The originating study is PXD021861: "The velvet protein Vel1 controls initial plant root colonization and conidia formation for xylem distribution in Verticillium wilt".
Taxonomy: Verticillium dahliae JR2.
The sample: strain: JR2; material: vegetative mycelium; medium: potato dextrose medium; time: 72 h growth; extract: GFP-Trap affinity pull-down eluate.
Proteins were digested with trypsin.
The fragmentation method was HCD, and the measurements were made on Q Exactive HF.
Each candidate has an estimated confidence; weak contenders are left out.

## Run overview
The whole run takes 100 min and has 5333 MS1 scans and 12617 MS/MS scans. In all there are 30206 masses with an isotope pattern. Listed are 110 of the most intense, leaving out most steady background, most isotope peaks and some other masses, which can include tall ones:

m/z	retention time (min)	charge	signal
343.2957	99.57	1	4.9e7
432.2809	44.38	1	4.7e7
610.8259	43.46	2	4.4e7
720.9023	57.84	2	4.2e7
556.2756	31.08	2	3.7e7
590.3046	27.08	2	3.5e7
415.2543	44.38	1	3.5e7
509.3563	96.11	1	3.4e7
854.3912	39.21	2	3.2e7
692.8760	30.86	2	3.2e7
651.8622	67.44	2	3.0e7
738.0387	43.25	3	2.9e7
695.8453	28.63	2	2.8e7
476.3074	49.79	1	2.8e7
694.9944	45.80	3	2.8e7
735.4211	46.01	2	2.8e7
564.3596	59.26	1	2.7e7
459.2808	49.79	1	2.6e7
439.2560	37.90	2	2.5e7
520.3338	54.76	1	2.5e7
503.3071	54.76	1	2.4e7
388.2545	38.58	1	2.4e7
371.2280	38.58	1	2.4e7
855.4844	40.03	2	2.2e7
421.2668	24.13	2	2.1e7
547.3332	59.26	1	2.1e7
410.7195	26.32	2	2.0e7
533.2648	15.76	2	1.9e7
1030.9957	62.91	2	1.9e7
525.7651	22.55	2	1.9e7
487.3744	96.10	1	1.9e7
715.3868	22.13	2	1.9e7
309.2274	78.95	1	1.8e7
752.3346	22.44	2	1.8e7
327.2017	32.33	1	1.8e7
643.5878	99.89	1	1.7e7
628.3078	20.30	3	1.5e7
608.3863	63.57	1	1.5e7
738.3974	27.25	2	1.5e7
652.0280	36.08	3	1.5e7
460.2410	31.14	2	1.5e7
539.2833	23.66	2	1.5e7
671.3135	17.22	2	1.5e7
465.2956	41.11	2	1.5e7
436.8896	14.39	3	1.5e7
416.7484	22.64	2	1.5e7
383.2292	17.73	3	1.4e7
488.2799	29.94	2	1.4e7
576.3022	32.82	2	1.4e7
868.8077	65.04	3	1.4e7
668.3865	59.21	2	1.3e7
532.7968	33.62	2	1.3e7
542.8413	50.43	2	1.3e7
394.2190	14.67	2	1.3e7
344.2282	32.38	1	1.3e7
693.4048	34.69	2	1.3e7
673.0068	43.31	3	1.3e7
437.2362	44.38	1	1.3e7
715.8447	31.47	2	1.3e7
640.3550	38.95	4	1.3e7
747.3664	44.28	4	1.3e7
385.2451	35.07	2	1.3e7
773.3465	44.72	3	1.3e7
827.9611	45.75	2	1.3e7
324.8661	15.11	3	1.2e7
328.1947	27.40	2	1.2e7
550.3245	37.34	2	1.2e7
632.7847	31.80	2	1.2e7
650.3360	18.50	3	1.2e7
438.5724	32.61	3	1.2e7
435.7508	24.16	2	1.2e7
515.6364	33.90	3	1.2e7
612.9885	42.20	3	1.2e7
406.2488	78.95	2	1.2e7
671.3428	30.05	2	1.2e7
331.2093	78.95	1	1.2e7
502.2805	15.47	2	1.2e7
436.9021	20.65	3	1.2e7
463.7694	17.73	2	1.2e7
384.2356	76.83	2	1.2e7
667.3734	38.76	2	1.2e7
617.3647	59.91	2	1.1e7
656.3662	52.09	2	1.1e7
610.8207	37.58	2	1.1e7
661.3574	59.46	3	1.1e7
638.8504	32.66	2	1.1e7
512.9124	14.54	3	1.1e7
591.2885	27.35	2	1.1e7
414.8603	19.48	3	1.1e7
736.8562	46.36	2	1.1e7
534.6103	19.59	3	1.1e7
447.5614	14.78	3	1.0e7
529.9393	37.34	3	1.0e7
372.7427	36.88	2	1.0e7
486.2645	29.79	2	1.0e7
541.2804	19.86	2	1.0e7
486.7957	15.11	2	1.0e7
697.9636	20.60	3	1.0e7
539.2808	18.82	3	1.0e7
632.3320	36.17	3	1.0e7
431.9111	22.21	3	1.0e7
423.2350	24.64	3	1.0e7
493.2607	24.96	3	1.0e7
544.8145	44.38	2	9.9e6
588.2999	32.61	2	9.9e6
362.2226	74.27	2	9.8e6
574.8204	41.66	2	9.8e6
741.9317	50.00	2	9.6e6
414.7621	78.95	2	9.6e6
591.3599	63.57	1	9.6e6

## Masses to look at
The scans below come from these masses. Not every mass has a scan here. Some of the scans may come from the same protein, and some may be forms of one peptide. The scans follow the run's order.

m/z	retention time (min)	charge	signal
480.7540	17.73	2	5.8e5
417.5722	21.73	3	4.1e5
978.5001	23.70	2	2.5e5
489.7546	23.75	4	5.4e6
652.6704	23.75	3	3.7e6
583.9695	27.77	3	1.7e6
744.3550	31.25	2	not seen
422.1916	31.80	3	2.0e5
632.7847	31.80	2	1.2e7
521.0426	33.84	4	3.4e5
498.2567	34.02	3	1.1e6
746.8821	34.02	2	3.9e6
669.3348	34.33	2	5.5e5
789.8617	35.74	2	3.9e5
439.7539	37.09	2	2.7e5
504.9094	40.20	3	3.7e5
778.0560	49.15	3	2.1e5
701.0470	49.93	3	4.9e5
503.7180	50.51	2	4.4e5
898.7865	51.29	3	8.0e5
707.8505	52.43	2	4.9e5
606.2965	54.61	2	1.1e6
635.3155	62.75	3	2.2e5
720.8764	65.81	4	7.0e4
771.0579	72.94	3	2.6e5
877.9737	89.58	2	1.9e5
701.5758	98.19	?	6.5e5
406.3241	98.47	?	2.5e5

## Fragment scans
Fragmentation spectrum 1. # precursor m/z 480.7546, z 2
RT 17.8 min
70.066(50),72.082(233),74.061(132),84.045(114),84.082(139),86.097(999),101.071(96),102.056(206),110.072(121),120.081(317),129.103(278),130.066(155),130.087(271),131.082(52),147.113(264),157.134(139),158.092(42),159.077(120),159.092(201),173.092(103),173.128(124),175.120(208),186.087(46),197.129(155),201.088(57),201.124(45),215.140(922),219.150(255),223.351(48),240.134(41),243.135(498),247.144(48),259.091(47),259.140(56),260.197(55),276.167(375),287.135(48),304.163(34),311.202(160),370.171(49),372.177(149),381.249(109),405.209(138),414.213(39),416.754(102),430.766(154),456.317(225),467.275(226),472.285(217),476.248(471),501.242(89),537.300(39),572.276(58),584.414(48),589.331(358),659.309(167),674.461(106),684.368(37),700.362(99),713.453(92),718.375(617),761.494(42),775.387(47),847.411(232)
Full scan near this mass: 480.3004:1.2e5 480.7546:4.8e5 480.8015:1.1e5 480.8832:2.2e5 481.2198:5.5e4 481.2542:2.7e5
Proposed sequence: LEELAETR
Match confidence: secure, 99%
From: ferroxidase (BJF96_g3960, A0AA45AMS2)
Ions assigned: Imm-T (74.061) | Imm-E-H2O (84.045) | Imm-L/I (86.097) | Imm-E (102.056) | y1-NH3 (158.092) | internal AE-CO (173.092) | y1 (175.120) | internal AE (201.088) | a2 (215.140) | b2 (243.135) | internal EE (259.091) | y2-NH3 (259.140) | y2 (276.167) | b3 (372.177) | y3 (405.209) | y4 (476.248) | y5 (589.331) | y6-H2O (700.362) | y6 (718.375) | y7 (847.411)

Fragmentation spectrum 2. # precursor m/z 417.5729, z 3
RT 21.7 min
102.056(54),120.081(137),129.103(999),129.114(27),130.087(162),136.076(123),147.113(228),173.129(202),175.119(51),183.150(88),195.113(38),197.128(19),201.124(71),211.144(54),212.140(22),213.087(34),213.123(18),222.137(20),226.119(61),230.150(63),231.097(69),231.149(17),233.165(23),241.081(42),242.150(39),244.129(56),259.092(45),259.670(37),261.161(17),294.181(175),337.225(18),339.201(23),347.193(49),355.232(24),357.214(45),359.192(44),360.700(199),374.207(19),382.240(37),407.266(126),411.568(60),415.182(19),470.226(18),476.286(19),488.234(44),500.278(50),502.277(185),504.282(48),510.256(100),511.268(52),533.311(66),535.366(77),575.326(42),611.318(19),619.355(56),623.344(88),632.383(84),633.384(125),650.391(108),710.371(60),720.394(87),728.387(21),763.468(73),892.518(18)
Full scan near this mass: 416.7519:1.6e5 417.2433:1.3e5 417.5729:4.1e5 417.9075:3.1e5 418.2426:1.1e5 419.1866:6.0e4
Proposed sequence: TKEELDKLFK
Match confidence: secure, 99%
From: Pyruvate decarboxylase (BJF96_g10023, A0A2J8D0J1)
Ions assigned: Imm-E (102.056) | Imm-F (120.081) | y1-H2O (129.103) | y1-NH3 (130.087) | y1 (147.113) | b2-H2O (212.140) | b2-NH3 (213.123) | b2 (230.150) | y4-NH3^2+ (259.670) | y2 (294.181) | internal LDK (357.214) | b3 (359.192) | y6^2+ (382.240) | y3 (407.266) | precursor-H2O^3+ (411.568) | b4-H2O (470.226) | b4 (488.234) | y8-H2O^2+ (502.277) | internal DKLF (504.282) | y4 (535.366) | y9^2+ (575.326) | y5-H2O (632.383) | y5 (650.391) | y6 (763.468) | y7 (892.518)

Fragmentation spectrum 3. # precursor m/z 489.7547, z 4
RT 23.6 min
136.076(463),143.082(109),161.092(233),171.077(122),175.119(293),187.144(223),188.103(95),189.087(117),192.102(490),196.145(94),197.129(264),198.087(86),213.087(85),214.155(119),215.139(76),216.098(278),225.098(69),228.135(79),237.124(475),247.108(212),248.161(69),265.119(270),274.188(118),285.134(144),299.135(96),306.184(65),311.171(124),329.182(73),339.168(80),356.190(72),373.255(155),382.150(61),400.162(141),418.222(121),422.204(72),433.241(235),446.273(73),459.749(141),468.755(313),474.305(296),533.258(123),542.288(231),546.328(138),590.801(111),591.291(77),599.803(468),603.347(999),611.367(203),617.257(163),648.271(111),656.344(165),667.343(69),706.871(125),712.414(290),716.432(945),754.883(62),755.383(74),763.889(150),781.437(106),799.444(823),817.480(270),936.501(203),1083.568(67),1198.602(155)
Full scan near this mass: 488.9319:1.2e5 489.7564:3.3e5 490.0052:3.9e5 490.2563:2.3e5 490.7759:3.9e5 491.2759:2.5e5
Proposed sequence: TSQLNTIDFHSTHTVVR
Match confidence: secure, 99%
From: Pyruvate decarboxylase (BJF96_g10023, A0A2J8D0J1)
Ions assigned: a2 (161.092) | b2-H2O (171.077) | y1 (175.119) | internal TI-CO (187.144) | internal SQ-CO (188.103) | b2 (189.087) | internal TI-H2O (197.129) | internal SQ-H2O (198.087) | internal TI (215.139) | internal SQ (216.098) | internal HS (225.098) | internal LN (228.135) | y2 (274.188) | internal FH (285.134) | b3-H2O (299.135) | y5^2+ (306.184) | internal SQL-H2O (311.171) | internal SQL (329.182) | y3 (373.255) | internal DFH (400.162) | y8-H2O^2+ (459.749) | y8^2+ (468.755) | y4 (474.305) | y9^2+ (542.288) | y10-H2O^2+ (590.801) | y10-NH3^2+ (591.291) | y10^2+ (599.803) | y5 (611.367) | y11^2+ (656.344) | y12^2+ (706.871) | y6 (712.414) | y13-H2O^2+ (754.883) | y13-NH3^2+ (755.383) | y13^2+ (763.889) | y7-H2O (781.437) | y7 (799.444) | y8 (936.501) | y9 (1083.568) | y10 (1198.602)

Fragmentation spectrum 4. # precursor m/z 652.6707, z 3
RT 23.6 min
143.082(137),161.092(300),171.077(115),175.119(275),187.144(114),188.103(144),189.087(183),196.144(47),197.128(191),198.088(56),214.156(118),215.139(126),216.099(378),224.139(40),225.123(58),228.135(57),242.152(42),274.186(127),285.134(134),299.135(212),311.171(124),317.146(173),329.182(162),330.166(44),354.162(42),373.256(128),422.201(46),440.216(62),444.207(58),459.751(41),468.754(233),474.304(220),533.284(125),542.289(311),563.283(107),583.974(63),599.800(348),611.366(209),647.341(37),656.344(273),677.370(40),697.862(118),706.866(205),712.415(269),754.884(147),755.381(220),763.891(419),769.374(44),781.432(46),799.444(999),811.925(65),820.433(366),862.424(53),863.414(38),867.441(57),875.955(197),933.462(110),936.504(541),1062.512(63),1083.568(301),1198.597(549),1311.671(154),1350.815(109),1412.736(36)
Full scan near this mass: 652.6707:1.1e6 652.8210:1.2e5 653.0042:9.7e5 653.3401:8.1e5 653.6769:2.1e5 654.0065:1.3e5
Same neutral mass as scan 3, at another charge and at about the same time. Shared peaks include scan 3's y8^2+, y9, y9^2+, y10, y10^2+, y11^2+, y12^2+ and y13^2+.
Proposed sequence: TSQLNTIDFHSTHTVVR
Match confidence: secure, 99%
From: Pyruvate decarboxylase (BJF96_g10023, A0A2J8D0J1)
Ions assigned: a2 (161.092) | b2-H2O (171.077) | y1 (175.119) | internal TI-CO (187.144) | internal SQ-CO (188.103) | b2 (189.087) | internal TI-H2O (197.128) | internal SQ-H2O (198.088) | internal QL-CO (214.156) | internal TI (215.139) | internal SQ (216.099) | internal LN (228.135) | internal QL (242.152) | y2 (274.186) | internal FH (285.134) | b3-H2O (299.135) | internal SQL-H2O (311.171) | b3 (317.146) | internal SQL (329.182) | internal TID (330.166) | y3 (373.256) | internal NTID (444.207) | y8-H2O^2+ (459.751) | y8^2+ (468.754) | y4 (474.304) | y9-H2O^2+ (533.284) | y9^2+ (542.289) | y10^2+ (599.800) | y5 (611.366) | y11-H2O^2+ (647.341) | y11^2+ (656.344) | y12-H2O^2+ (697.862) | y12^2+ (706.866) | y6 (712.415) | y13-H2O^2+ (754.884) | y13-NH3^2+ (755.381) | y13^2+ (763.891) | y7-H2O (781.432) | y7 (799.444) | y14-NH3^2+ (811.925) | y14^2+ (820.433) | y15-NH3^2+ (875.955) | y8 (936.504) | y9 (1083.568) | y10 (1198.597) | y11 (1311.671) | y12 (1412.736)

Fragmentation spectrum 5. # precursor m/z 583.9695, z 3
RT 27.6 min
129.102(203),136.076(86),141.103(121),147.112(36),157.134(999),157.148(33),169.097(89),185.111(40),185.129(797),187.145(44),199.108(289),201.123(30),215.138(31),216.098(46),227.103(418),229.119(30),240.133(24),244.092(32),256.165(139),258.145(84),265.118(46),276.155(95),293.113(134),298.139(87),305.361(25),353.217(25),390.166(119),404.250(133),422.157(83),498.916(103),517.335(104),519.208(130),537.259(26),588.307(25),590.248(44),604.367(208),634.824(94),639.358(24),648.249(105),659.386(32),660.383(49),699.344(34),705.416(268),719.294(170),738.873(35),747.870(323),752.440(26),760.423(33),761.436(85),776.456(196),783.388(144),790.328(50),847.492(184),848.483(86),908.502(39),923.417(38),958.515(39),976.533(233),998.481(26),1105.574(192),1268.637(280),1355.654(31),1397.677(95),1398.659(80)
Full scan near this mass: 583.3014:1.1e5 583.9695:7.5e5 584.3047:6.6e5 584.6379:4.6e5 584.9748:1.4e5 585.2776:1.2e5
Proposed sequence: ALAPEYEEAATSLKEK
Match confidence: secure, 99%
From: Protein disulfide-isomerase (BJF96_g7516, A0AA45AJ22)
Ions assigned: y1-H2O (129.102) | Imm-Y (136.076) | internal AP-CO (141.103) | y1 (147.112) | a2 (157.134) | internal AP (169.097) | b2 (185.129) | internal PE-CO (199.108) | internal SL (201.123) | internal PE (227.103) | b3 (256.165) | y2-H2O (258.145) | internal EY-CO (265.118) | y2 (276.155) | internal EY (293.113) | internal APE (298.139) | b4 (353.217) | internal PEY (390.166) | y3 (404.250) | internal EYE (422.157) | y13^3+ (498.916) | y4 (517.335) | internal PEYE (519.208) | y5 (604.367) | y11^2+ (634.824) | internal PEYEE (648.249) | y12^2+ (699.344) | y6 (705.416) | internal PEYEEA (719.294) | y13^2+ (747.870) | y7 (776.456) | y14^2+ (783.388) | y8 (847.492) | y9-H2O (958.515) | y9 (976.533) | y10 (1105.574) | y11 (1268.637) | y12 (1397.677)

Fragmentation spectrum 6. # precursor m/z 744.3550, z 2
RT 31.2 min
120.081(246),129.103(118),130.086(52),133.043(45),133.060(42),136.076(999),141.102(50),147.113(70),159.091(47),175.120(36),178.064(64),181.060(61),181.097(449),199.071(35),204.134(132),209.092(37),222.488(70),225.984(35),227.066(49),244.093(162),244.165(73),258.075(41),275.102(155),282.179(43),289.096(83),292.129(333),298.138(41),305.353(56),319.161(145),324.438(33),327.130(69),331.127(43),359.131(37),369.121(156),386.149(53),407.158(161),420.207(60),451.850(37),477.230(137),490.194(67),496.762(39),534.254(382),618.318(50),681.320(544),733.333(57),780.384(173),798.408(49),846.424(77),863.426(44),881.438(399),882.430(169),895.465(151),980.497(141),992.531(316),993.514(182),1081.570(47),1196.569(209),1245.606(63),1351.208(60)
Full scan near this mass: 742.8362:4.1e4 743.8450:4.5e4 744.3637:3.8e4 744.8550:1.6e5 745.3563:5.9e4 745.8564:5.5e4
Proposed sequence: YQDTVTVFGGTD(cam)K
Match confidence: favoured, 75%
From: Pyruvate decarboxylase (BJF96_g10023, A0A2J8D0J1), if the peptide is right
Ions assigned: Imm-F (120.081) | y1-H2O (129.103) | y1-NH3 (130.086) | Imm-Y (136.076) | y1 (147.113) | internal QD (244.093) | b2-NH3 (275.102) | b2 (292.129) | y2 (319.161) | internal GTD(cam) (331.127) | b3 (407.158) | y3 (420.207) | y4 (477.230) | b4-H2O (490.194) | y5 (534.254) | y6 (681.320) | y7 (780.384) | y8-H2O (863.426) | y8 (881.438) | y9 (980.497) | y10 (1081.570) | y11 (1196.569)

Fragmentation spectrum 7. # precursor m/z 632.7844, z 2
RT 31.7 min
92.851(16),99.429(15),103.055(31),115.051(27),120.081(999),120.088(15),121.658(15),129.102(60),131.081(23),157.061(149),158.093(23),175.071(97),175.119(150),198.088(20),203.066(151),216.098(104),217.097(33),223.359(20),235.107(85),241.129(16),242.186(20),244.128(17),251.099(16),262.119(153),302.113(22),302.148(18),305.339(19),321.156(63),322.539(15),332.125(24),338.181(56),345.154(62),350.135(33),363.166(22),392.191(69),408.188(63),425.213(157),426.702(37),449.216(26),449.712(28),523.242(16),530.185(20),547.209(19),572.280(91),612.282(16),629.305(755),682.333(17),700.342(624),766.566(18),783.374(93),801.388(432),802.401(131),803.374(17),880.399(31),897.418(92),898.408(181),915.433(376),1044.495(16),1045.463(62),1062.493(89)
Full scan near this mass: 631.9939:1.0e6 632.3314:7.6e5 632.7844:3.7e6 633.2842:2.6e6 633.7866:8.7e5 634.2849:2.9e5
Proposed sequence: SDFNTAGFSYR
Match confidence: secure, 99%
From: Pyruvate decarboxylase (BJF96_g10023, A0A2J8D0J1)
Ions assigned: Imm-F (120.081) | y1-NH3 (158.093) | a2 (175.071) | y1 (175.119) | internal NT-H2O (198.088) | b2 (203.066) | internal NT (216.098) | internal FS-H2O (217.097) | internal FS (235.107) | internal FN (262.119) | y2-NH3 (321.156) | b3-H2O (332.125) | y2 (338.181) | internal FNT-H2O (345.154) | b3 (350.135) | internal FNT (363.166) | y7-H2O^2+ (392.191) | y3-NH3 (408.188) | y3 (425.213) | y8-H2O^2+ (449.216) | y9-NH3^2+ (523.242) | b5-H2O (547.209) | y4 (572.280) | y5-NH3 (612.282) | y5 (629.305) | y6-H2O (682.333) | y6 (700.342) | y7-H2O (783.374) | y7 (801.388) | y8-H2O (897.418) | y8-NH3 (898.408) | y8 (915.433) | y9-H2O (1044.495) | y9-NH3 (1045.463) | y9 (1062.493)

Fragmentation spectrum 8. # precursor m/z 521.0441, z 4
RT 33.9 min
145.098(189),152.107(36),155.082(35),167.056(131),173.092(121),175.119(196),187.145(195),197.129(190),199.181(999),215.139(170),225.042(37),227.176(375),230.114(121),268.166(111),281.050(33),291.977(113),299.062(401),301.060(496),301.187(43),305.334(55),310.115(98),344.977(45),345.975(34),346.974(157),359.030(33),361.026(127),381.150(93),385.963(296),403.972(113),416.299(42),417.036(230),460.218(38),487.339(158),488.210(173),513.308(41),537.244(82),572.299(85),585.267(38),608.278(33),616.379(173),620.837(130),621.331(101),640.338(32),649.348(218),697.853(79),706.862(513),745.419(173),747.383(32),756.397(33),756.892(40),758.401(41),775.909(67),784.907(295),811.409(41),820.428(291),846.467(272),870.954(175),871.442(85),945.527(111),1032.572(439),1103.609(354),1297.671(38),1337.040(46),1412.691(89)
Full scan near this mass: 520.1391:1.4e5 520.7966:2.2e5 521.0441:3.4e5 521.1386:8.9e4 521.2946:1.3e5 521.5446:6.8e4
Proposed sequence: LILTAGVN(deam)GHASVTEEALKR as its M+1 isotope
Match confidence: probable, 90%
From: Aminopeptidase (BJF96_g538, A0AA44WRC2)
Ions assigned: internal TA-CO (145.098) | internal TA-H2O (155.082) | internal TA (173.092) | y1 (175.119) | internal LT-CO (187.145) | internal LT-H2O (197.129) | a2 (199.181) | internal LT (215.139) | b2 (227.176) | internal TAG (230.114) | internal N(deam)GH (310.115) | internal N(deam)GHA (381.150) | y3 (416.299) | y4 (487.339) | y5 (616.379) | y11^2+ (620.837) | y12-H2O^2+ (640.338) | y12^2+ (649.348) | y13-H2O^2+ (697.853) | y13^2+ (706.862) | y6 (745.419) | y14-H2O^2+ (747.383) | y14^2+ (756.397) | y14^2+ isotope (756.892) | y15-H2O^2+ (775.909) | y15^2+ (784.907) | y16^2+ (820.428) | y7 (846.467) | y17^2+ (870.954) | y8 (945.527) | y9 (1032.572) | y10 (1103.609)

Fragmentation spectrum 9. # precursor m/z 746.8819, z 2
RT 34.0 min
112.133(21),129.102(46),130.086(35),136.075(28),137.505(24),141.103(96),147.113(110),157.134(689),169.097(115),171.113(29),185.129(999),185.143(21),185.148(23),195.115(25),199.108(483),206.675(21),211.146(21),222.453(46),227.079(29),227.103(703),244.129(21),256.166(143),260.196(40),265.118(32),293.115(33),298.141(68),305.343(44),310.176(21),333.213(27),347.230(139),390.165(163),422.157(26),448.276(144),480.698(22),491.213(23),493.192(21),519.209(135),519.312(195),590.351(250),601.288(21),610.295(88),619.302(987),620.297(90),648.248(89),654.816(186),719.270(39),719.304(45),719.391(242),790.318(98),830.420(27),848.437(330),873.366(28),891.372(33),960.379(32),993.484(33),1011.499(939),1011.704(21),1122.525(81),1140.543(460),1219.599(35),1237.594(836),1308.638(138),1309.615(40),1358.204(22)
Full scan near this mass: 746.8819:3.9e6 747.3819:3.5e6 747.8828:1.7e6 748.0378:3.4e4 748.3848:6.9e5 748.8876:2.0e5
Relative to scan 5, this peptide measures about 257.14 Da lighter. Recurring here: that scan's b2, b3 and y1. Moved by the same mass: scan 5's y4 to 260.196 (y2 here), y5 to 347.230 (y3 here), y6 to 448.276 (y4 here), y7 to 519.312 (y5 here), y8 to 590.351 (y6 here).
Proposed sequence: ALAPEYEEAATSLK
Match confidence: secure, 99%
From: Protein disulfide-isomerase (BJF96_g7516, A0AA45AJ22)
Ions assigned: y1-H2O (129.102) | y1-NH3 (130.086) | Imm-Y (136.075) | internal AP-CO (141.103) | y1 (147.113) | a2 (157.134) | internal AP (169.097) | b2 (185.129) | internal PE-CO (199.108) | internal PE (227.103) | internal AAT (244.129) | b3 (256.166) | y2 (260.196) | internal EY-CO (265.118) | internal EY (293.115) | internal APE (298.141) | y3 (347.230) | internal PEY (390.165) | internal EYE (422.157) | y4 (448.276) | internal YEEA (493.192) | internal PEYE (519.209) | y5 (519.312) | y6 (590.351) | y11-H2O^2+ (610.295) | y11^2+ (619.302) | internal PEYEE (648.248) | y12^2+ (654.816) | y7 (719.391) | y8-H2O (830.420) | y8 (848.437) | y9-H2O (993.484) | y9 (1011.499) | y10-H2O (1122.525) | y10 (1140.543) | y11-H2O (1219.599) | y11 (1237.594) | y12 (1308.638)

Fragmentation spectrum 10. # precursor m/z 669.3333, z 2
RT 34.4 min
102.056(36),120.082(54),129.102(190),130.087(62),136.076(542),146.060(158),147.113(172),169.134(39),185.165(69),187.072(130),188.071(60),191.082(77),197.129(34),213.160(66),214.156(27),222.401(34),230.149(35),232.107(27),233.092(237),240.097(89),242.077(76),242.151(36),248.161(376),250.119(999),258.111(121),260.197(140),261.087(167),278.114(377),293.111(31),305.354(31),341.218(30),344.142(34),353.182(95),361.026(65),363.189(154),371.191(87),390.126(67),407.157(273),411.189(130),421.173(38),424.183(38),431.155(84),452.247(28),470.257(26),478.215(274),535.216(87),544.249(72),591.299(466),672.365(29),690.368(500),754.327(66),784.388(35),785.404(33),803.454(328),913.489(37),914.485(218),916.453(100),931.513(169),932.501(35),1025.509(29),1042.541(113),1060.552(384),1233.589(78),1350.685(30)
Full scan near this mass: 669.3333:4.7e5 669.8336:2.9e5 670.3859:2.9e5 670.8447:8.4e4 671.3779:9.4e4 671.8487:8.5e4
Proposed sequence: NYEQIVLDDTK
Match confidence: secure, 99%
From: Protein disulfide-isomerase (BJF96_g7516, A0AA45AJ22)
Ions assigned: Imm-E (102.056) | y1-H2O (129.102) | y1-NH3 (130.087) | Imm-Y (136.076) | y1 (147.113) | internal IV-CO (185.165) | internal IV (213.160) | internal QI-CO (214.156) | y2-H2O (230.149) | internal EQ-H2O (240.097) | internal QI (242.151) | y2 (248.161) | a2 (250.119) | internal EQ (258.111) | b2-NH3 (261.087) | b2 (278.114) | internal QIV (341.218) | internal EQI-H2O (353.182) | y3 (363.189) | internal EQI (371.191) | b3-NH3 (390.126) | b3 (407.157) | internal YEQ (421.173) | y4 (478.215) | b4 (535.216) | y5 (591.299) | y6 (690.368) | y7 (803.454) | y8-NH3 (914.485) | y8 (931.513) | y9-H2O (1042.541) | y9 (1060.552)

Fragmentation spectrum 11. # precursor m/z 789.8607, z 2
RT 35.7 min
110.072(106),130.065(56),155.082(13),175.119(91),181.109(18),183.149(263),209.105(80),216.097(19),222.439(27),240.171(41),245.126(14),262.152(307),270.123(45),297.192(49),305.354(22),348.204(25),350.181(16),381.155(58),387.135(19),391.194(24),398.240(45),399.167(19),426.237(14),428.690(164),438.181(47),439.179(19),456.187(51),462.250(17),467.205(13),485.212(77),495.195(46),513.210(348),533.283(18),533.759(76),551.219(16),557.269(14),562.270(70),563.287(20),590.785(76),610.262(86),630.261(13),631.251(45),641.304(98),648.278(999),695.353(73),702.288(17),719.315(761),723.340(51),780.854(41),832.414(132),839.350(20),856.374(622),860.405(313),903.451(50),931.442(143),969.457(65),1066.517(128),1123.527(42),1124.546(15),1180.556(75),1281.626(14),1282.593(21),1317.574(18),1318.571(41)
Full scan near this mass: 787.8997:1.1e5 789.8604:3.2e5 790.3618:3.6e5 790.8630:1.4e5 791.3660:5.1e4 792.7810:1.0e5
Proposed sequence: (pyro)-QWTGGPIHAPC(cam)ESR
Match confidence: secure, 99%
From: Alcohol acetyltransferase (BJF96_g8919, A0AA44WBI1)
Ions assigned: Imm-H (110.072) | internal GP (155.082) | y1 (175.119) | internal HA-CO (181.109) | internal HA (209.105) | internal TGG (216.097) | y2-NH3 (245.126) | y2 (262.152) | a2 (270.123) | internal PIH (348.204) | b3-H2O (381.155) | internal PC(cam)E (387.135) | y3 (391.194) | b3 (399.167) | y7^2+ (428.690) | b4-H2O (438.181) | b4 (456.187) | a5 (485.212) | b5-H2O (495.195) | b5 (513.210) | y9^2+ (533.759) | y10^2+ (562.270) | y11^2+ (590.785) | b6 (610.262) | y5-H2O (630.261) | y5-NH3 (631.251) | y12^2+ (641.304) | y5 (648.278) | a7 (695.353) | y6-NH3 (702.288) | y6 (719.315) | b7 (723.340) | precursor-H2O^2+ (780.854) | a8 (832.414) | y7-NH3 (839.350) | y7 (856.374) | b8 (860.405) | a9 (903.451) | b9 (931.442) | y8 (969.457) | y9 (1066.517) | y10 (1123.527) | y11 (1180.556) | b12 (1317.574)

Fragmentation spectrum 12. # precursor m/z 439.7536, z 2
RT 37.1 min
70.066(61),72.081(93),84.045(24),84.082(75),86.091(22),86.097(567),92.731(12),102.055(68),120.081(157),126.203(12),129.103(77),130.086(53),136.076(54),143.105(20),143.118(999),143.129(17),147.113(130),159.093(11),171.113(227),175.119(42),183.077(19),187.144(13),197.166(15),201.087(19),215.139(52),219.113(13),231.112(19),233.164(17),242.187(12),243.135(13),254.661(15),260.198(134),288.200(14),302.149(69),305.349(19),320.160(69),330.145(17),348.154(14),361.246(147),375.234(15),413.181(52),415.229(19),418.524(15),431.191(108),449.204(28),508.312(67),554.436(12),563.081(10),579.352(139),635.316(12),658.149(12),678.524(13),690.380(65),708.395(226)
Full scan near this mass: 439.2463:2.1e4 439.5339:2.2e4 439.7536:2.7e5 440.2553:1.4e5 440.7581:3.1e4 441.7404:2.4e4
Proposed sequence: GLEAFTLK
Match confidence: secure, 99%
From: Aminopeptidase (BJF96_g538, A0AA44WRC2)
Ions assigned: Imm-E-H2O (84.045) | Imm-K-NH3 (84.082) | Imm-L/I (86.097) | Imm-E (102.055) | Imm-F (120.081) | y1-H2O (129.103) | y1-NH3 (130.086) | a2 (143.118) | y1 (147.113) | b2 (171.113) | internal EA-H2O (183.077) | internal TL-CO (187.144) | internal EA (201.087) | internal TL (215.139) | internal AF (219.113) | y2-H2O (242.187) | internal LE (243.135) | y4^2+ (254.661) | y2 (260.198) | internal AFT-H2O (302.149) | internal AFT (320.160) | internal EAF-H2O (330.145) | internal EAF (348.154) | y3 (361.246) | internal EAFT (449.204) | y4 (508.312) | y5 (579.352) | y6-H2O (690.380) | y6 (708.395)

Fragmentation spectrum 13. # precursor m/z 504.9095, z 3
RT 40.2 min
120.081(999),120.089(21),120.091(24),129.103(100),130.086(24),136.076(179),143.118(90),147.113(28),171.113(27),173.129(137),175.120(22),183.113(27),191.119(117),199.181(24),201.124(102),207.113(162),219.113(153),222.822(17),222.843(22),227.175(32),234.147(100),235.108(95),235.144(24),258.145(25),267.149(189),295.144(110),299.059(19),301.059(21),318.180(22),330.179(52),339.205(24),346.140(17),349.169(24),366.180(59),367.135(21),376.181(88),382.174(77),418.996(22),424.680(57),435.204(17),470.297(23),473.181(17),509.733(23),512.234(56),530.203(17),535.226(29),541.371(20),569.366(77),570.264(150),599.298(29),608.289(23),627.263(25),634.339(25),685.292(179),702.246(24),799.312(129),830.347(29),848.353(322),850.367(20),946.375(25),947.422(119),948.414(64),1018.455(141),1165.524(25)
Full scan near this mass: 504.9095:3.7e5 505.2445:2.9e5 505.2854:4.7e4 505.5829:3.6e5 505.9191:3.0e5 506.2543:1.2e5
Proposed sequence: LSFFAVYDGHGGDK
Match confidence: secure, 99%
From: Protein phosphatase 2C homolog 2 (BJF96_g7015, A0AA44WI51)
Ions assigned: Imm-F (120.081) | y1-H2O (129.103) | y1-NH3 (130.086) | Imm-Y (136.076) | internal AV-CO (143.118) | y1 (147.113) | internal AV (171.113) | a2 (173.129) | b2-H2O (183.113) | internal FA-CO (191.119) | b2 (201.124) | internal SF-CO (207.113) | internal FA (219.113) | internal SF (235.108) | internal FF-CO (267.149) | internal FF (295.144) | internal FAV (318.180) | b3-H2O (330.179) | internal FFA (366.180) | internal DGHG (367.135) | y4 (376.181) | internal SFF (382.174) | y8^2+ (424.680) | internal YDGH (473.181) | y10^2+ (509.733) | y6 (570.264) | y7 (685.292) | y8-H2O (830.347) | y8 (848.353) | y9 (947.422) | y10 (1018.455) | y11 (1165.524)

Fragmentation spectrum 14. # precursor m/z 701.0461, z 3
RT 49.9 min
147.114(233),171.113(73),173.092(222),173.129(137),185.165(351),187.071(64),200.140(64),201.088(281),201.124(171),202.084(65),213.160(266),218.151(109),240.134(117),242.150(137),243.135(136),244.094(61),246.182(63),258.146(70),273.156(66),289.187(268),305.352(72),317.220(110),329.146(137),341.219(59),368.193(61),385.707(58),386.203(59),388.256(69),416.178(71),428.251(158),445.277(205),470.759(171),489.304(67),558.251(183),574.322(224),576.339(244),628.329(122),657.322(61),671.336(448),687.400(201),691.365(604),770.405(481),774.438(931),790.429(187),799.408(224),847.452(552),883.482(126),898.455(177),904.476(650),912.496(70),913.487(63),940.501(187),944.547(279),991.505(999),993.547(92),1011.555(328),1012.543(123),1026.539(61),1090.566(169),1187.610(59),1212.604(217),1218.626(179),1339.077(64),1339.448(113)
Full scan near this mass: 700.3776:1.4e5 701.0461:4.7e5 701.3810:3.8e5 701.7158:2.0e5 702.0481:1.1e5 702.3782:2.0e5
Proposed sequence: LVGDSAQVIGAVSGGVDSTVAAK
Match confidence: secure, 99%
From: GMP synthase [glutamine-hydrolyzing] (BJF96_g199, A0A2J8D3U7)
Ions assigned: y1 (147.114) | internal IG (171.113) | a2 (185.165) | y2-H2O (200.140) | y2-NH3 (201.124) | internal SGG (202.084) | b2 (213.160) | y2 (218.151) | internal AVS-H2O (240.134) | internal IGA (242.150) | internal AVS (258.146) | y3 (289.187) | internal GGVD (329.146) | internal QVI (341.219) | internal SAQV (386.203) | y4 (388.256) | y5 (489.304) | y6 (576.339) | b7 (671.336) | y7 (691.365) | b8 (770.405) | y8 (790.429) | y9 (847.452) | b9 (883.482) | y10 (904.476) | b10 (940.501) | y11 (991.505) | b11-H2O (993.547) | b11 (1011.555) | y12 (1090.566) | y14 (1218.626)

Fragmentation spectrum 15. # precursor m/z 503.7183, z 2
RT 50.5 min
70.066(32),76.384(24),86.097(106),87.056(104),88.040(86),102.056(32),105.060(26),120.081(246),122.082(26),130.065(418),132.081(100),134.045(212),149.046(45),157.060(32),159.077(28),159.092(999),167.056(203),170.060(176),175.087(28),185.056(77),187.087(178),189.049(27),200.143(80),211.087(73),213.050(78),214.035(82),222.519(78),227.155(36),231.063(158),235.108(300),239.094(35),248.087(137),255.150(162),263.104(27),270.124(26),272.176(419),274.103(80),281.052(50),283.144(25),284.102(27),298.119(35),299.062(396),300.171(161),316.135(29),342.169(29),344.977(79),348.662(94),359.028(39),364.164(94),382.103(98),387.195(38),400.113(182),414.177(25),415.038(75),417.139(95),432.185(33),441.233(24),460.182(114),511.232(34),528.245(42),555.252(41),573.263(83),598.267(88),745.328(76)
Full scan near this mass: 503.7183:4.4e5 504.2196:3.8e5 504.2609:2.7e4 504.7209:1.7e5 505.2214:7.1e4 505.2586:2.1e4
Proposed sequence: WLSGEWND
Match confidence: secure, 98%
From: Carboxypeptidase (BJF96_g1808, A0AA45AP72)
Ions assigned: Imm-L/I (86.097) | Imm-N (87.056) | Imm-D (88.040) | Imm-E (102.056) | y1 (134.045) | Imm-W (159.092) | y2-NH3 (231.063) | y2 (248.087) | a2 (272.176) | internal SGE (274.103) | b2 (300.171) | b3 (387.195) | y3-NH3 (417.139) | internal SGEW (460.182) | b5-H2O (555.252) | b5 (573.263)
Likely also present: DFFSFC(cam)GK (2+, m/z 504.22): y3 (364.164) | y4 (511.232) | y5 (598.267) | y6 (745.328)

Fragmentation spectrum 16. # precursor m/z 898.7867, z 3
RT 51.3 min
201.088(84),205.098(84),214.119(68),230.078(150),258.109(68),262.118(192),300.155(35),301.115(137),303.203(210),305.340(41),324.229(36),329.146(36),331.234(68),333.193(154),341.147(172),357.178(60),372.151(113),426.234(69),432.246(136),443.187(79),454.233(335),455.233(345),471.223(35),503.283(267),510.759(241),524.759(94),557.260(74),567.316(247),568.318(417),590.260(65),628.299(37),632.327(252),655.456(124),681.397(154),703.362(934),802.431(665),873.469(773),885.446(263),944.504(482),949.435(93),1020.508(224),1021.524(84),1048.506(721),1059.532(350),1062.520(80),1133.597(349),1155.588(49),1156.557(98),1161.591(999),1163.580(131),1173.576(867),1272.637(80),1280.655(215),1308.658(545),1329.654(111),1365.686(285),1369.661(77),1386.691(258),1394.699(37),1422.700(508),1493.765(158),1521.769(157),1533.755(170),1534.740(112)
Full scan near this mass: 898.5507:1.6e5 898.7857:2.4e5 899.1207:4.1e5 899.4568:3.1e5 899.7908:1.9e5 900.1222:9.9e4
Proposed sequence: VAESLRDNYLFGGVNDAAVAEAEGVK
Match confidence: secure, 99%
From: Protein disulfide-isomerase (BJF96_g7516, A0AA45AJ22)
Ions assigned: internal AE (201.088) | internal FG (205.098) | internal VN (214.119) | internal DN (230.078) | internal DAA (258.109) | internal FGG (262.118) | b3 (300.155) | internal NDA (301.115) | y3 (303.203) | internal VND (329.146) | internal DAAV (357.178) | internal NDAA (372.151) | y4 (432.246) | y5 (503.283) | b9^2+ (524.759) | y6 (632.327) | y7 (703.362) | y8 (802.431) | y9 (873.469) | b8 (885.446) | y10 (944.504) | a9 (1020.508) | b9 (1048.506) | y11 (1059.532) | a10 (1133.597) | y12-NH3 (1156.557) | b10 (1161.591) | y12 (1173.576) | y13 (1272.637) | b11 (1308.658) | y14 (1329.654) | b12 (1365.686) | y15-NH3 (1369.661) | y15 (1386.691) | a13 (1394.699) | b13 (1422.700) | b14 (1521.769) | y16 (1533.755)

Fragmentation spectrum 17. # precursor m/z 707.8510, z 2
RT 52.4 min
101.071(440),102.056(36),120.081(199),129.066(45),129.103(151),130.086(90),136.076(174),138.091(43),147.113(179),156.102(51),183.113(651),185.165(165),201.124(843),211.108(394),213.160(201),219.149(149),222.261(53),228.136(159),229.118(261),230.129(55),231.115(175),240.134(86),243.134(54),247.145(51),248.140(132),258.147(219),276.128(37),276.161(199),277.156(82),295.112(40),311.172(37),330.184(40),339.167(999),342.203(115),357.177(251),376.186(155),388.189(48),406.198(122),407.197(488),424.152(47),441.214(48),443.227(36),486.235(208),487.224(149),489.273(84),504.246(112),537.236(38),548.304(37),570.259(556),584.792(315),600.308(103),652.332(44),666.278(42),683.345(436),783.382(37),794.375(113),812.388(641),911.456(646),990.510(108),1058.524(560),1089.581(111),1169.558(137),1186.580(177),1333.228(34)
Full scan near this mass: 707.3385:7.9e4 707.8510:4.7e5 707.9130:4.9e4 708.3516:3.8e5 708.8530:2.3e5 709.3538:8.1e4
Proposed sequence: EVQFVELYMEK
Match confidence: secure, 99%
From: Pyruvate decarboxylase (BJF96_g10023, A0A2J8D0J1)
Ions assigned: Imm-Q (101.071) | a1 (102.056) | Imm-F (120.081) | y1-H2O (129.103) | y1-NH3 (130.086) | Imm-Y (136.076) | y1 (147.113) | a2 (201.124) | b2-H2O (211.108) | internal FV-CO (219.149) | internal VQ (228.136) | b2 (229.118) | internal EL (243.134) | internal FV (247.145) | y2-H2O (258.147) | internal LY (277.156) | internal YM (295.112) | b3-H2O (339.167) | internal VEL (342.203) | b3 (357.177) | internal FVE (376.186) | internal ELY-H2O (388.189) | internal ELY (406.198) | y3 (407.197) | internal YME (424.152) | b4-H2O (486.235) | b4-NH3 (487.224) | internal FVEL (489.273) | b4 (504.246) | internal ELYM (537.236) | y4 (570.259) | y9-H2O^2+ (584.792) | y5 (683.345) | y6-H2O (794.375) | y6 (812.388) | y7 (911.456) | y8 (1058.524) | y9-NH3 (1169.558) | y9 (1186.580)

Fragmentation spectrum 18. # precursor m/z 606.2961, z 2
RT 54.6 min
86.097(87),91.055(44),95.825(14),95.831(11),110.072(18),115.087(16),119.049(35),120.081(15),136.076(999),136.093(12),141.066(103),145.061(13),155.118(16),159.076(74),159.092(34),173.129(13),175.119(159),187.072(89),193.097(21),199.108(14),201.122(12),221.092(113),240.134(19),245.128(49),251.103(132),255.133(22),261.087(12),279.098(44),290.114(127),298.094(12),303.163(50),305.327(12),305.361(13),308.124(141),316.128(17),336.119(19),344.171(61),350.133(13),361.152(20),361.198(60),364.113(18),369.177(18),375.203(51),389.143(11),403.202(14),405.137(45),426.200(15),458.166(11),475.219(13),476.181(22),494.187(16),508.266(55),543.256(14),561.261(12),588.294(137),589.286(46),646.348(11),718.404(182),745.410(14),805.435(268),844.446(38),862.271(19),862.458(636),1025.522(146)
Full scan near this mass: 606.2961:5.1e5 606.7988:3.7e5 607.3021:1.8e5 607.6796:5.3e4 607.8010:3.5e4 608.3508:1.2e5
Proposed sequence: ADYGSLPFWR
Match confidence: secure, 99%
From: Alcohol acetyltransferase (BJF96_g8919, A0AA44WBI1)
Ions assigned: Imm-L/I (86.097) | Imm-F (120.081) | Imm-Y (136.076) | internal GS (145.061) | a2 (159.076) | Imm-W (159.092) | internal SL-CO (173.129) | y1 (175.119) | b2 (187.072) | internal YG-CO (193.097) | internal SL (201.122) | internal YG (221.092) | internal PF (245.128) | internal DY-CO (251.103) | internal DY (279.098) | internal YGS-H2O (290.114) | internal YGS (308.124) | internal DYG (336.119) | y2-NH3 (344.171) | b3 (350.133) | y2 (361.198) | b4-H2O (389.143) | b5-H2O (476.181) | b5 (494.187) | y3 (508.266) | y4-NH3 (588.294) | y5 (718.404) | y6 (805.435) | y7-H2O (844.446) | y7 (862.458) | y8 (1025.522)

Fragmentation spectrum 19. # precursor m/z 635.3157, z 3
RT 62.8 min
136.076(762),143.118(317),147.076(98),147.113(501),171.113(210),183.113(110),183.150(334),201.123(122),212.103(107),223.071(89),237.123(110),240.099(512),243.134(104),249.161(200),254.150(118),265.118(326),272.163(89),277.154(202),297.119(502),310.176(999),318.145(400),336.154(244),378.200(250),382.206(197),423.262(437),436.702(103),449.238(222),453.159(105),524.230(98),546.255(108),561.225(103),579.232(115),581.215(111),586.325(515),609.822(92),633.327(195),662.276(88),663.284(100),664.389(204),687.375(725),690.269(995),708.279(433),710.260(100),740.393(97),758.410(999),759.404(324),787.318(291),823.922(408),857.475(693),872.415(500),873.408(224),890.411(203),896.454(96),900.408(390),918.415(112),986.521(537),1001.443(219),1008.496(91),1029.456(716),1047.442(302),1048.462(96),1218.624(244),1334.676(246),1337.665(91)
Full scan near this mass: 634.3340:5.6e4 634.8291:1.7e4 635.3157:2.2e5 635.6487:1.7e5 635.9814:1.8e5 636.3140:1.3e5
Proposed sequence: EQGLEEPIEVATYLYK and a sodium ion in place of a proton (+21.982 Da), position not fixed by the fragments
Match confidence: probable, 90%
From: Pyruvate decarboxylase (BJF96_g10023, A0A2J8D0J1)
Ions assigned: Imm-Y (136.076) | internal GL-CO (143.118) | y2-NH3^2+ (147.076) | y1 (147.113) | internal GL (171.113) | internal LE(na)-CO (237.123) | b2-H2O (240.099) | internal IE (243.134) | internal YL-CO (249.161) | internal VAT-H2O (254.150) | internal LE(na) (265.118) | internal VAT (272.163) | internal YL (277.154) | b3-H2O (297.119) | y2 (310.176) | internal ATY-H2O (318.145) | internal ATY (336.154) | internal TYL (378.200) | y3 (423.262) | internal ATYL (449.238) | b5-H2O (561.225) | b5 (579.232) | y4 (586.325) | y5 (687.375) | b6-H2O (690.269) | b6 (708.279) | y6-H2O (740.393) | y6 (758.410) | b7-H2O (787.318) | y14^2+ (823.922) | y7 (857.475) | b8-H2O (900.408) | b8 (918.415) | y8 (986.521) | b9-H2O (1029.456)

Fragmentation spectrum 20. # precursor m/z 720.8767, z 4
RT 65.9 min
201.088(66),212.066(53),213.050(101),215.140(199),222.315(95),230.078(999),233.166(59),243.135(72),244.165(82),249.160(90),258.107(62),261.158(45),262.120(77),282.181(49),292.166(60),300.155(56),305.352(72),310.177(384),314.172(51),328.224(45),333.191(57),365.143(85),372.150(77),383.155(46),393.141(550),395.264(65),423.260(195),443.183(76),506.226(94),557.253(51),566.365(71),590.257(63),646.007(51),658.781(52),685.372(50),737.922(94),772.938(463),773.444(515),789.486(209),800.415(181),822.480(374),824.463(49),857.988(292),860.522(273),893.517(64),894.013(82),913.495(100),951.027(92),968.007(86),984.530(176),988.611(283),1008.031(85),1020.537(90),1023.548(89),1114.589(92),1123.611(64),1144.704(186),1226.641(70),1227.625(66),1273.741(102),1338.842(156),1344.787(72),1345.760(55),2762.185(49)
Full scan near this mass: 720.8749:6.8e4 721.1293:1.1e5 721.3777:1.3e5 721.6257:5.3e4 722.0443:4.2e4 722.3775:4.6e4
Proposed sequence: DNYLFGGVNDAAVAEAEGVKAPAVVLYK
Match confidence: secure, 99%
From: Protein disulfide-isomerase (BJF96_g7516, A0AA45AJ22)
Ions assigned: internal AE (201.088) | b2-H2O (212.066) | b2-NH3 (213.050) | b2 (230.078) | internal LF-CO (233.166) | internal DAA (258.107) | internal LF (261.158) | internal FGG (262.120) | y2-H2O (292.166) | internal VAE (300.155) | y2 (310.177) | a3 (365.143) | internal NDAA (372.150) | b3 (393.141) | y3 (423.260) | b4 (506.226) | y15^2+ (772.938) | y15^2+ isotope (773.444) | y7 (789.486) | y16^2+ (822.480) | y17^2+ (857.988) | y8 (860.522) | y18^2+ (893.517) | y18^2+ isotope (894.013) | y19^2+ (951.027) | y9 (988.611) | y20^2+ (1008.031) | y23^2+ (1114.589) | y11 (1144.704) | y12 (1273.741) | y13 (1344.787)

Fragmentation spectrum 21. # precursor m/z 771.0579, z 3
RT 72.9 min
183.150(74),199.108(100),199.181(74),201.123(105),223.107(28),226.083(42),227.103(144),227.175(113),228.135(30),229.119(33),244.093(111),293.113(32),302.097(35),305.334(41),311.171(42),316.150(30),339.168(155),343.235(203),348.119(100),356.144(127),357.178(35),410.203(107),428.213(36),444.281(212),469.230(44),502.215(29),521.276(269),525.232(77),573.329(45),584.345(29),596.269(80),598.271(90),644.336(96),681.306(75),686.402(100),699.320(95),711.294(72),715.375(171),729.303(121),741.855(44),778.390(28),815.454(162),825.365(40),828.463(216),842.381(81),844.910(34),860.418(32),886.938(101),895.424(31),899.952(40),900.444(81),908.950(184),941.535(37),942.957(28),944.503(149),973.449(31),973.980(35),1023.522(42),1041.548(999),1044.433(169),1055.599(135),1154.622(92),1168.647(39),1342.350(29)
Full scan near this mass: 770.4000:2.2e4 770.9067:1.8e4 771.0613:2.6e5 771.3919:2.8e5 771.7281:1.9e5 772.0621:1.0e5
Proposed sequence: ENLADADLSDILPEELETPVK
Match confidence: secure, 99%
From: Nucleolar protein 58 (BJF96_g482, A0A2J8EIN3)
Ions assigned: internal TP (199.108) | internal IL-CO (199.181) | internal LS (201.123) | b2-H2O (226.083) | internal PE (227.103) | internal IL (227.175) | internal NL (228.135) | internal DL (229.119) | b2 (244.093) | internal DAD (302.097) | internal DLS (316.150) | b3-H2O (339.168) | y3 (343.235) | internal PEE (356.144) | b3 (357.178) | b4-H2O (410.203) | b4 (428.213) | y4 (444.281) | internal LPEE (469.230) | y9^2+ (521.276) | b5-H2O (525.232) | y5 (573.329) | b6-H2O (596.269) | internal PEELE (598.271) | y6 (686.402) | internal PEELET (699.320) | b7-H2O (711.294) | b7 (729.303) | y7 (815.454) | b8-NH3 (825.365) | b8 (842.381) | y8 (944.503) | y9-H2O (1023.522) | y9 (1041.548) | b10 (1044.433) | y10 (1154.622)

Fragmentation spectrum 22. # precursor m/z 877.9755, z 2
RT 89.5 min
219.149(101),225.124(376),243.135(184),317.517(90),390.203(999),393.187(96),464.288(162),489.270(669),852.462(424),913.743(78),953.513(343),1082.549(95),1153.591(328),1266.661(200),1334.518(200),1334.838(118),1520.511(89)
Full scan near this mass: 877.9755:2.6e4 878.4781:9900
Proposed sequence: (ac)-SLFVLAETPAGYGLFK
Match confidence: secure, 99%
From: Nucleolar protein 58 (BJF96_g482, A0A2J8EIN3)
Ions assigned: b2-H2O (225.124) | b2 (243.135) | b3 (390.203) | y4 (464.288) | b4 (489.270) | y8 (852.462) | y9 (953.513) | y10 (1082.549) | y11 (1153.591) | y12 (1266.661)

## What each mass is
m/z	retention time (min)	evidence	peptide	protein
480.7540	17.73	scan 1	LEELAETR	ferroxidase (A0AA45AMS2)
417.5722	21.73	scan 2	TKEELDKLFK	Pyruvate decarboxylase (A0A2J8D0J1)
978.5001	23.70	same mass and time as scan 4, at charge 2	TSQLNTIDFHSTHTVVR	Pyruvate decarboxylase (A0A2J8D0J1)
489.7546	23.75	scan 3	TSQLNTIDFHSTHTVVR	Pyruvate decarboxylase (A0A2J8D0J1)
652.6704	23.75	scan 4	TSQLNTIDFHSTHTVVR	Pyruvate decarboxylase (A0A2J8D0J1)
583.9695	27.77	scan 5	ALAPEYEEAATSLKEK	Protein disulfide-isomerase (A0AA45AJ22)
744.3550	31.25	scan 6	YQDTVTVFGGTD(cam)K (uncertain)	Pyruvate decarboxylase (A0A2J8D0J1), if the peptide is right
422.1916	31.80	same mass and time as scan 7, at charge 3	SDFNTAGFSYR	Pyruvate decarboxylase (A0A2J8D0J1)
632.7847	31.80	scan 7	SDFNTAGFSYR	Pyruvate decarboxylase (A0A2J8D0J1)
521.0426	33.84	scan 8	LILTAGVN(deam)GHASVTEEALKR as its M+1 isotope	Aminopeptidase (A0AA44WRC2)
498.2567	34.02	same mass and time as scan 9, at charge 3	ALAPEYEEAATSLK	Protein disulfide-isomerase (A0AA45AJ22)
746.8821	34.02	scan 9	ALAPEYEEAATSLK	Protein disulfide-isomerase (A0AA45AJ22)
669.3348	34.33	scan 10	NYEQIVLDDTK	Protein disulfide-isomerase (A0AA45AJ22)
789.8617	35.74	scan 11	(pyro)-QWTGGPIHAPC(cam)ESR	Alcohol acetyltransferase (A0AA44WBI1)
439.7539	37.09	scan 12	GLEAFTLK	Aminopeptidase (A0AA44WRC2)
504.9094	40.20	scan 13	LSFFAVYDGHGGDK	Protein phosphatase 2C homolog 2 (A0AA44WI51)
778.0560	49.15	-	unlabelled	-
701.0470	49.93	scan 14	LVGDSAQVIGAVSGGVDSTVAAK	GMP synthase [glutamine-hydrolyzing] (A0A2J8D3U7)
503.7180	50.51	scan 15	WLSGEWND	Carboxypeptidase (A0AA45AP72)
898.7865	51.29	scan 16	VAESLRDNYLFGGVNDAAVAEAEGVK	Protein disulfide-isomerase (A0AA45AJ22)
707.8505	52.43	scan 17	EVQFVELYMEK	Pyruvate decarboxylase (A0A2J8D0J1)
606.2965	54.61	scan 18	ADYGSLPFWR	Alcohol acetyltransferase (A0AA44WBI1)
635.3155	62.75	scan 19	EQGLEEPIEVATYLYK with a sodium ion in place of a proton (+21.982 Da); the site is not settled	Pyruvate decarboxylase (A0A2J8D0J1)
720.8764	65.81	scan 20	DNYLFGGVNDAAVAEAEGVKAPAVVLYK	Protein disulfide-isomerase (A0AA45AJ22)
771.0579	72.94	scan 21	ENLADADLSDILPEELETPVK	Nucleolar protein 58 (A0A2J8EIN3)
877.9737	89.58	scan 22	(ac)-SLFVLAETPAGYGLFK	Nucleolar protein 58 (A0A2J8EIN3)
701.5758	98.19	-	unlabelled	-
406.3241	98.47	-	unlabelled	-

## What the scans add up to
- Scans 2, 3, 4, 7, 17 and 19: 5 peptides of Pyruvate decarboxylase (BJF96_g10023, A0A2J8D0J1). These scans cover residues 6-21, 298-325, 524-533 and 542-552 of its 574 residues. Scan 6 may belong here too.
- Scans 5, 9, 10, 16 and 20: 5 peptides of Protein disulfide-isomerase (BJF96_g7516, A0AA45AJ22). These scans cover residues 57-72, 169-202 and 366-376 of its 505 residues.
- Scans 8 and 12: 2 peptides of Aminopeptidase (BJF96_g538, A0AA44WRC2). These scans cover residues 636-643 and 671-690 of its 888 residues.
- Scans 11 and 18: 2 peptides of Alcohol acetyltransferase (BJF96_g8919, A0AA44WBI1). These scans cover residues 131-140 and 233-246 of its 476 residues.
- Scans 21 and 22: 2 peptides of Nucleolar protein 58 (BJF96_g482, A0A2J8EIN3). These scans cover residues 2-17 and 218-238 of its 655 residues.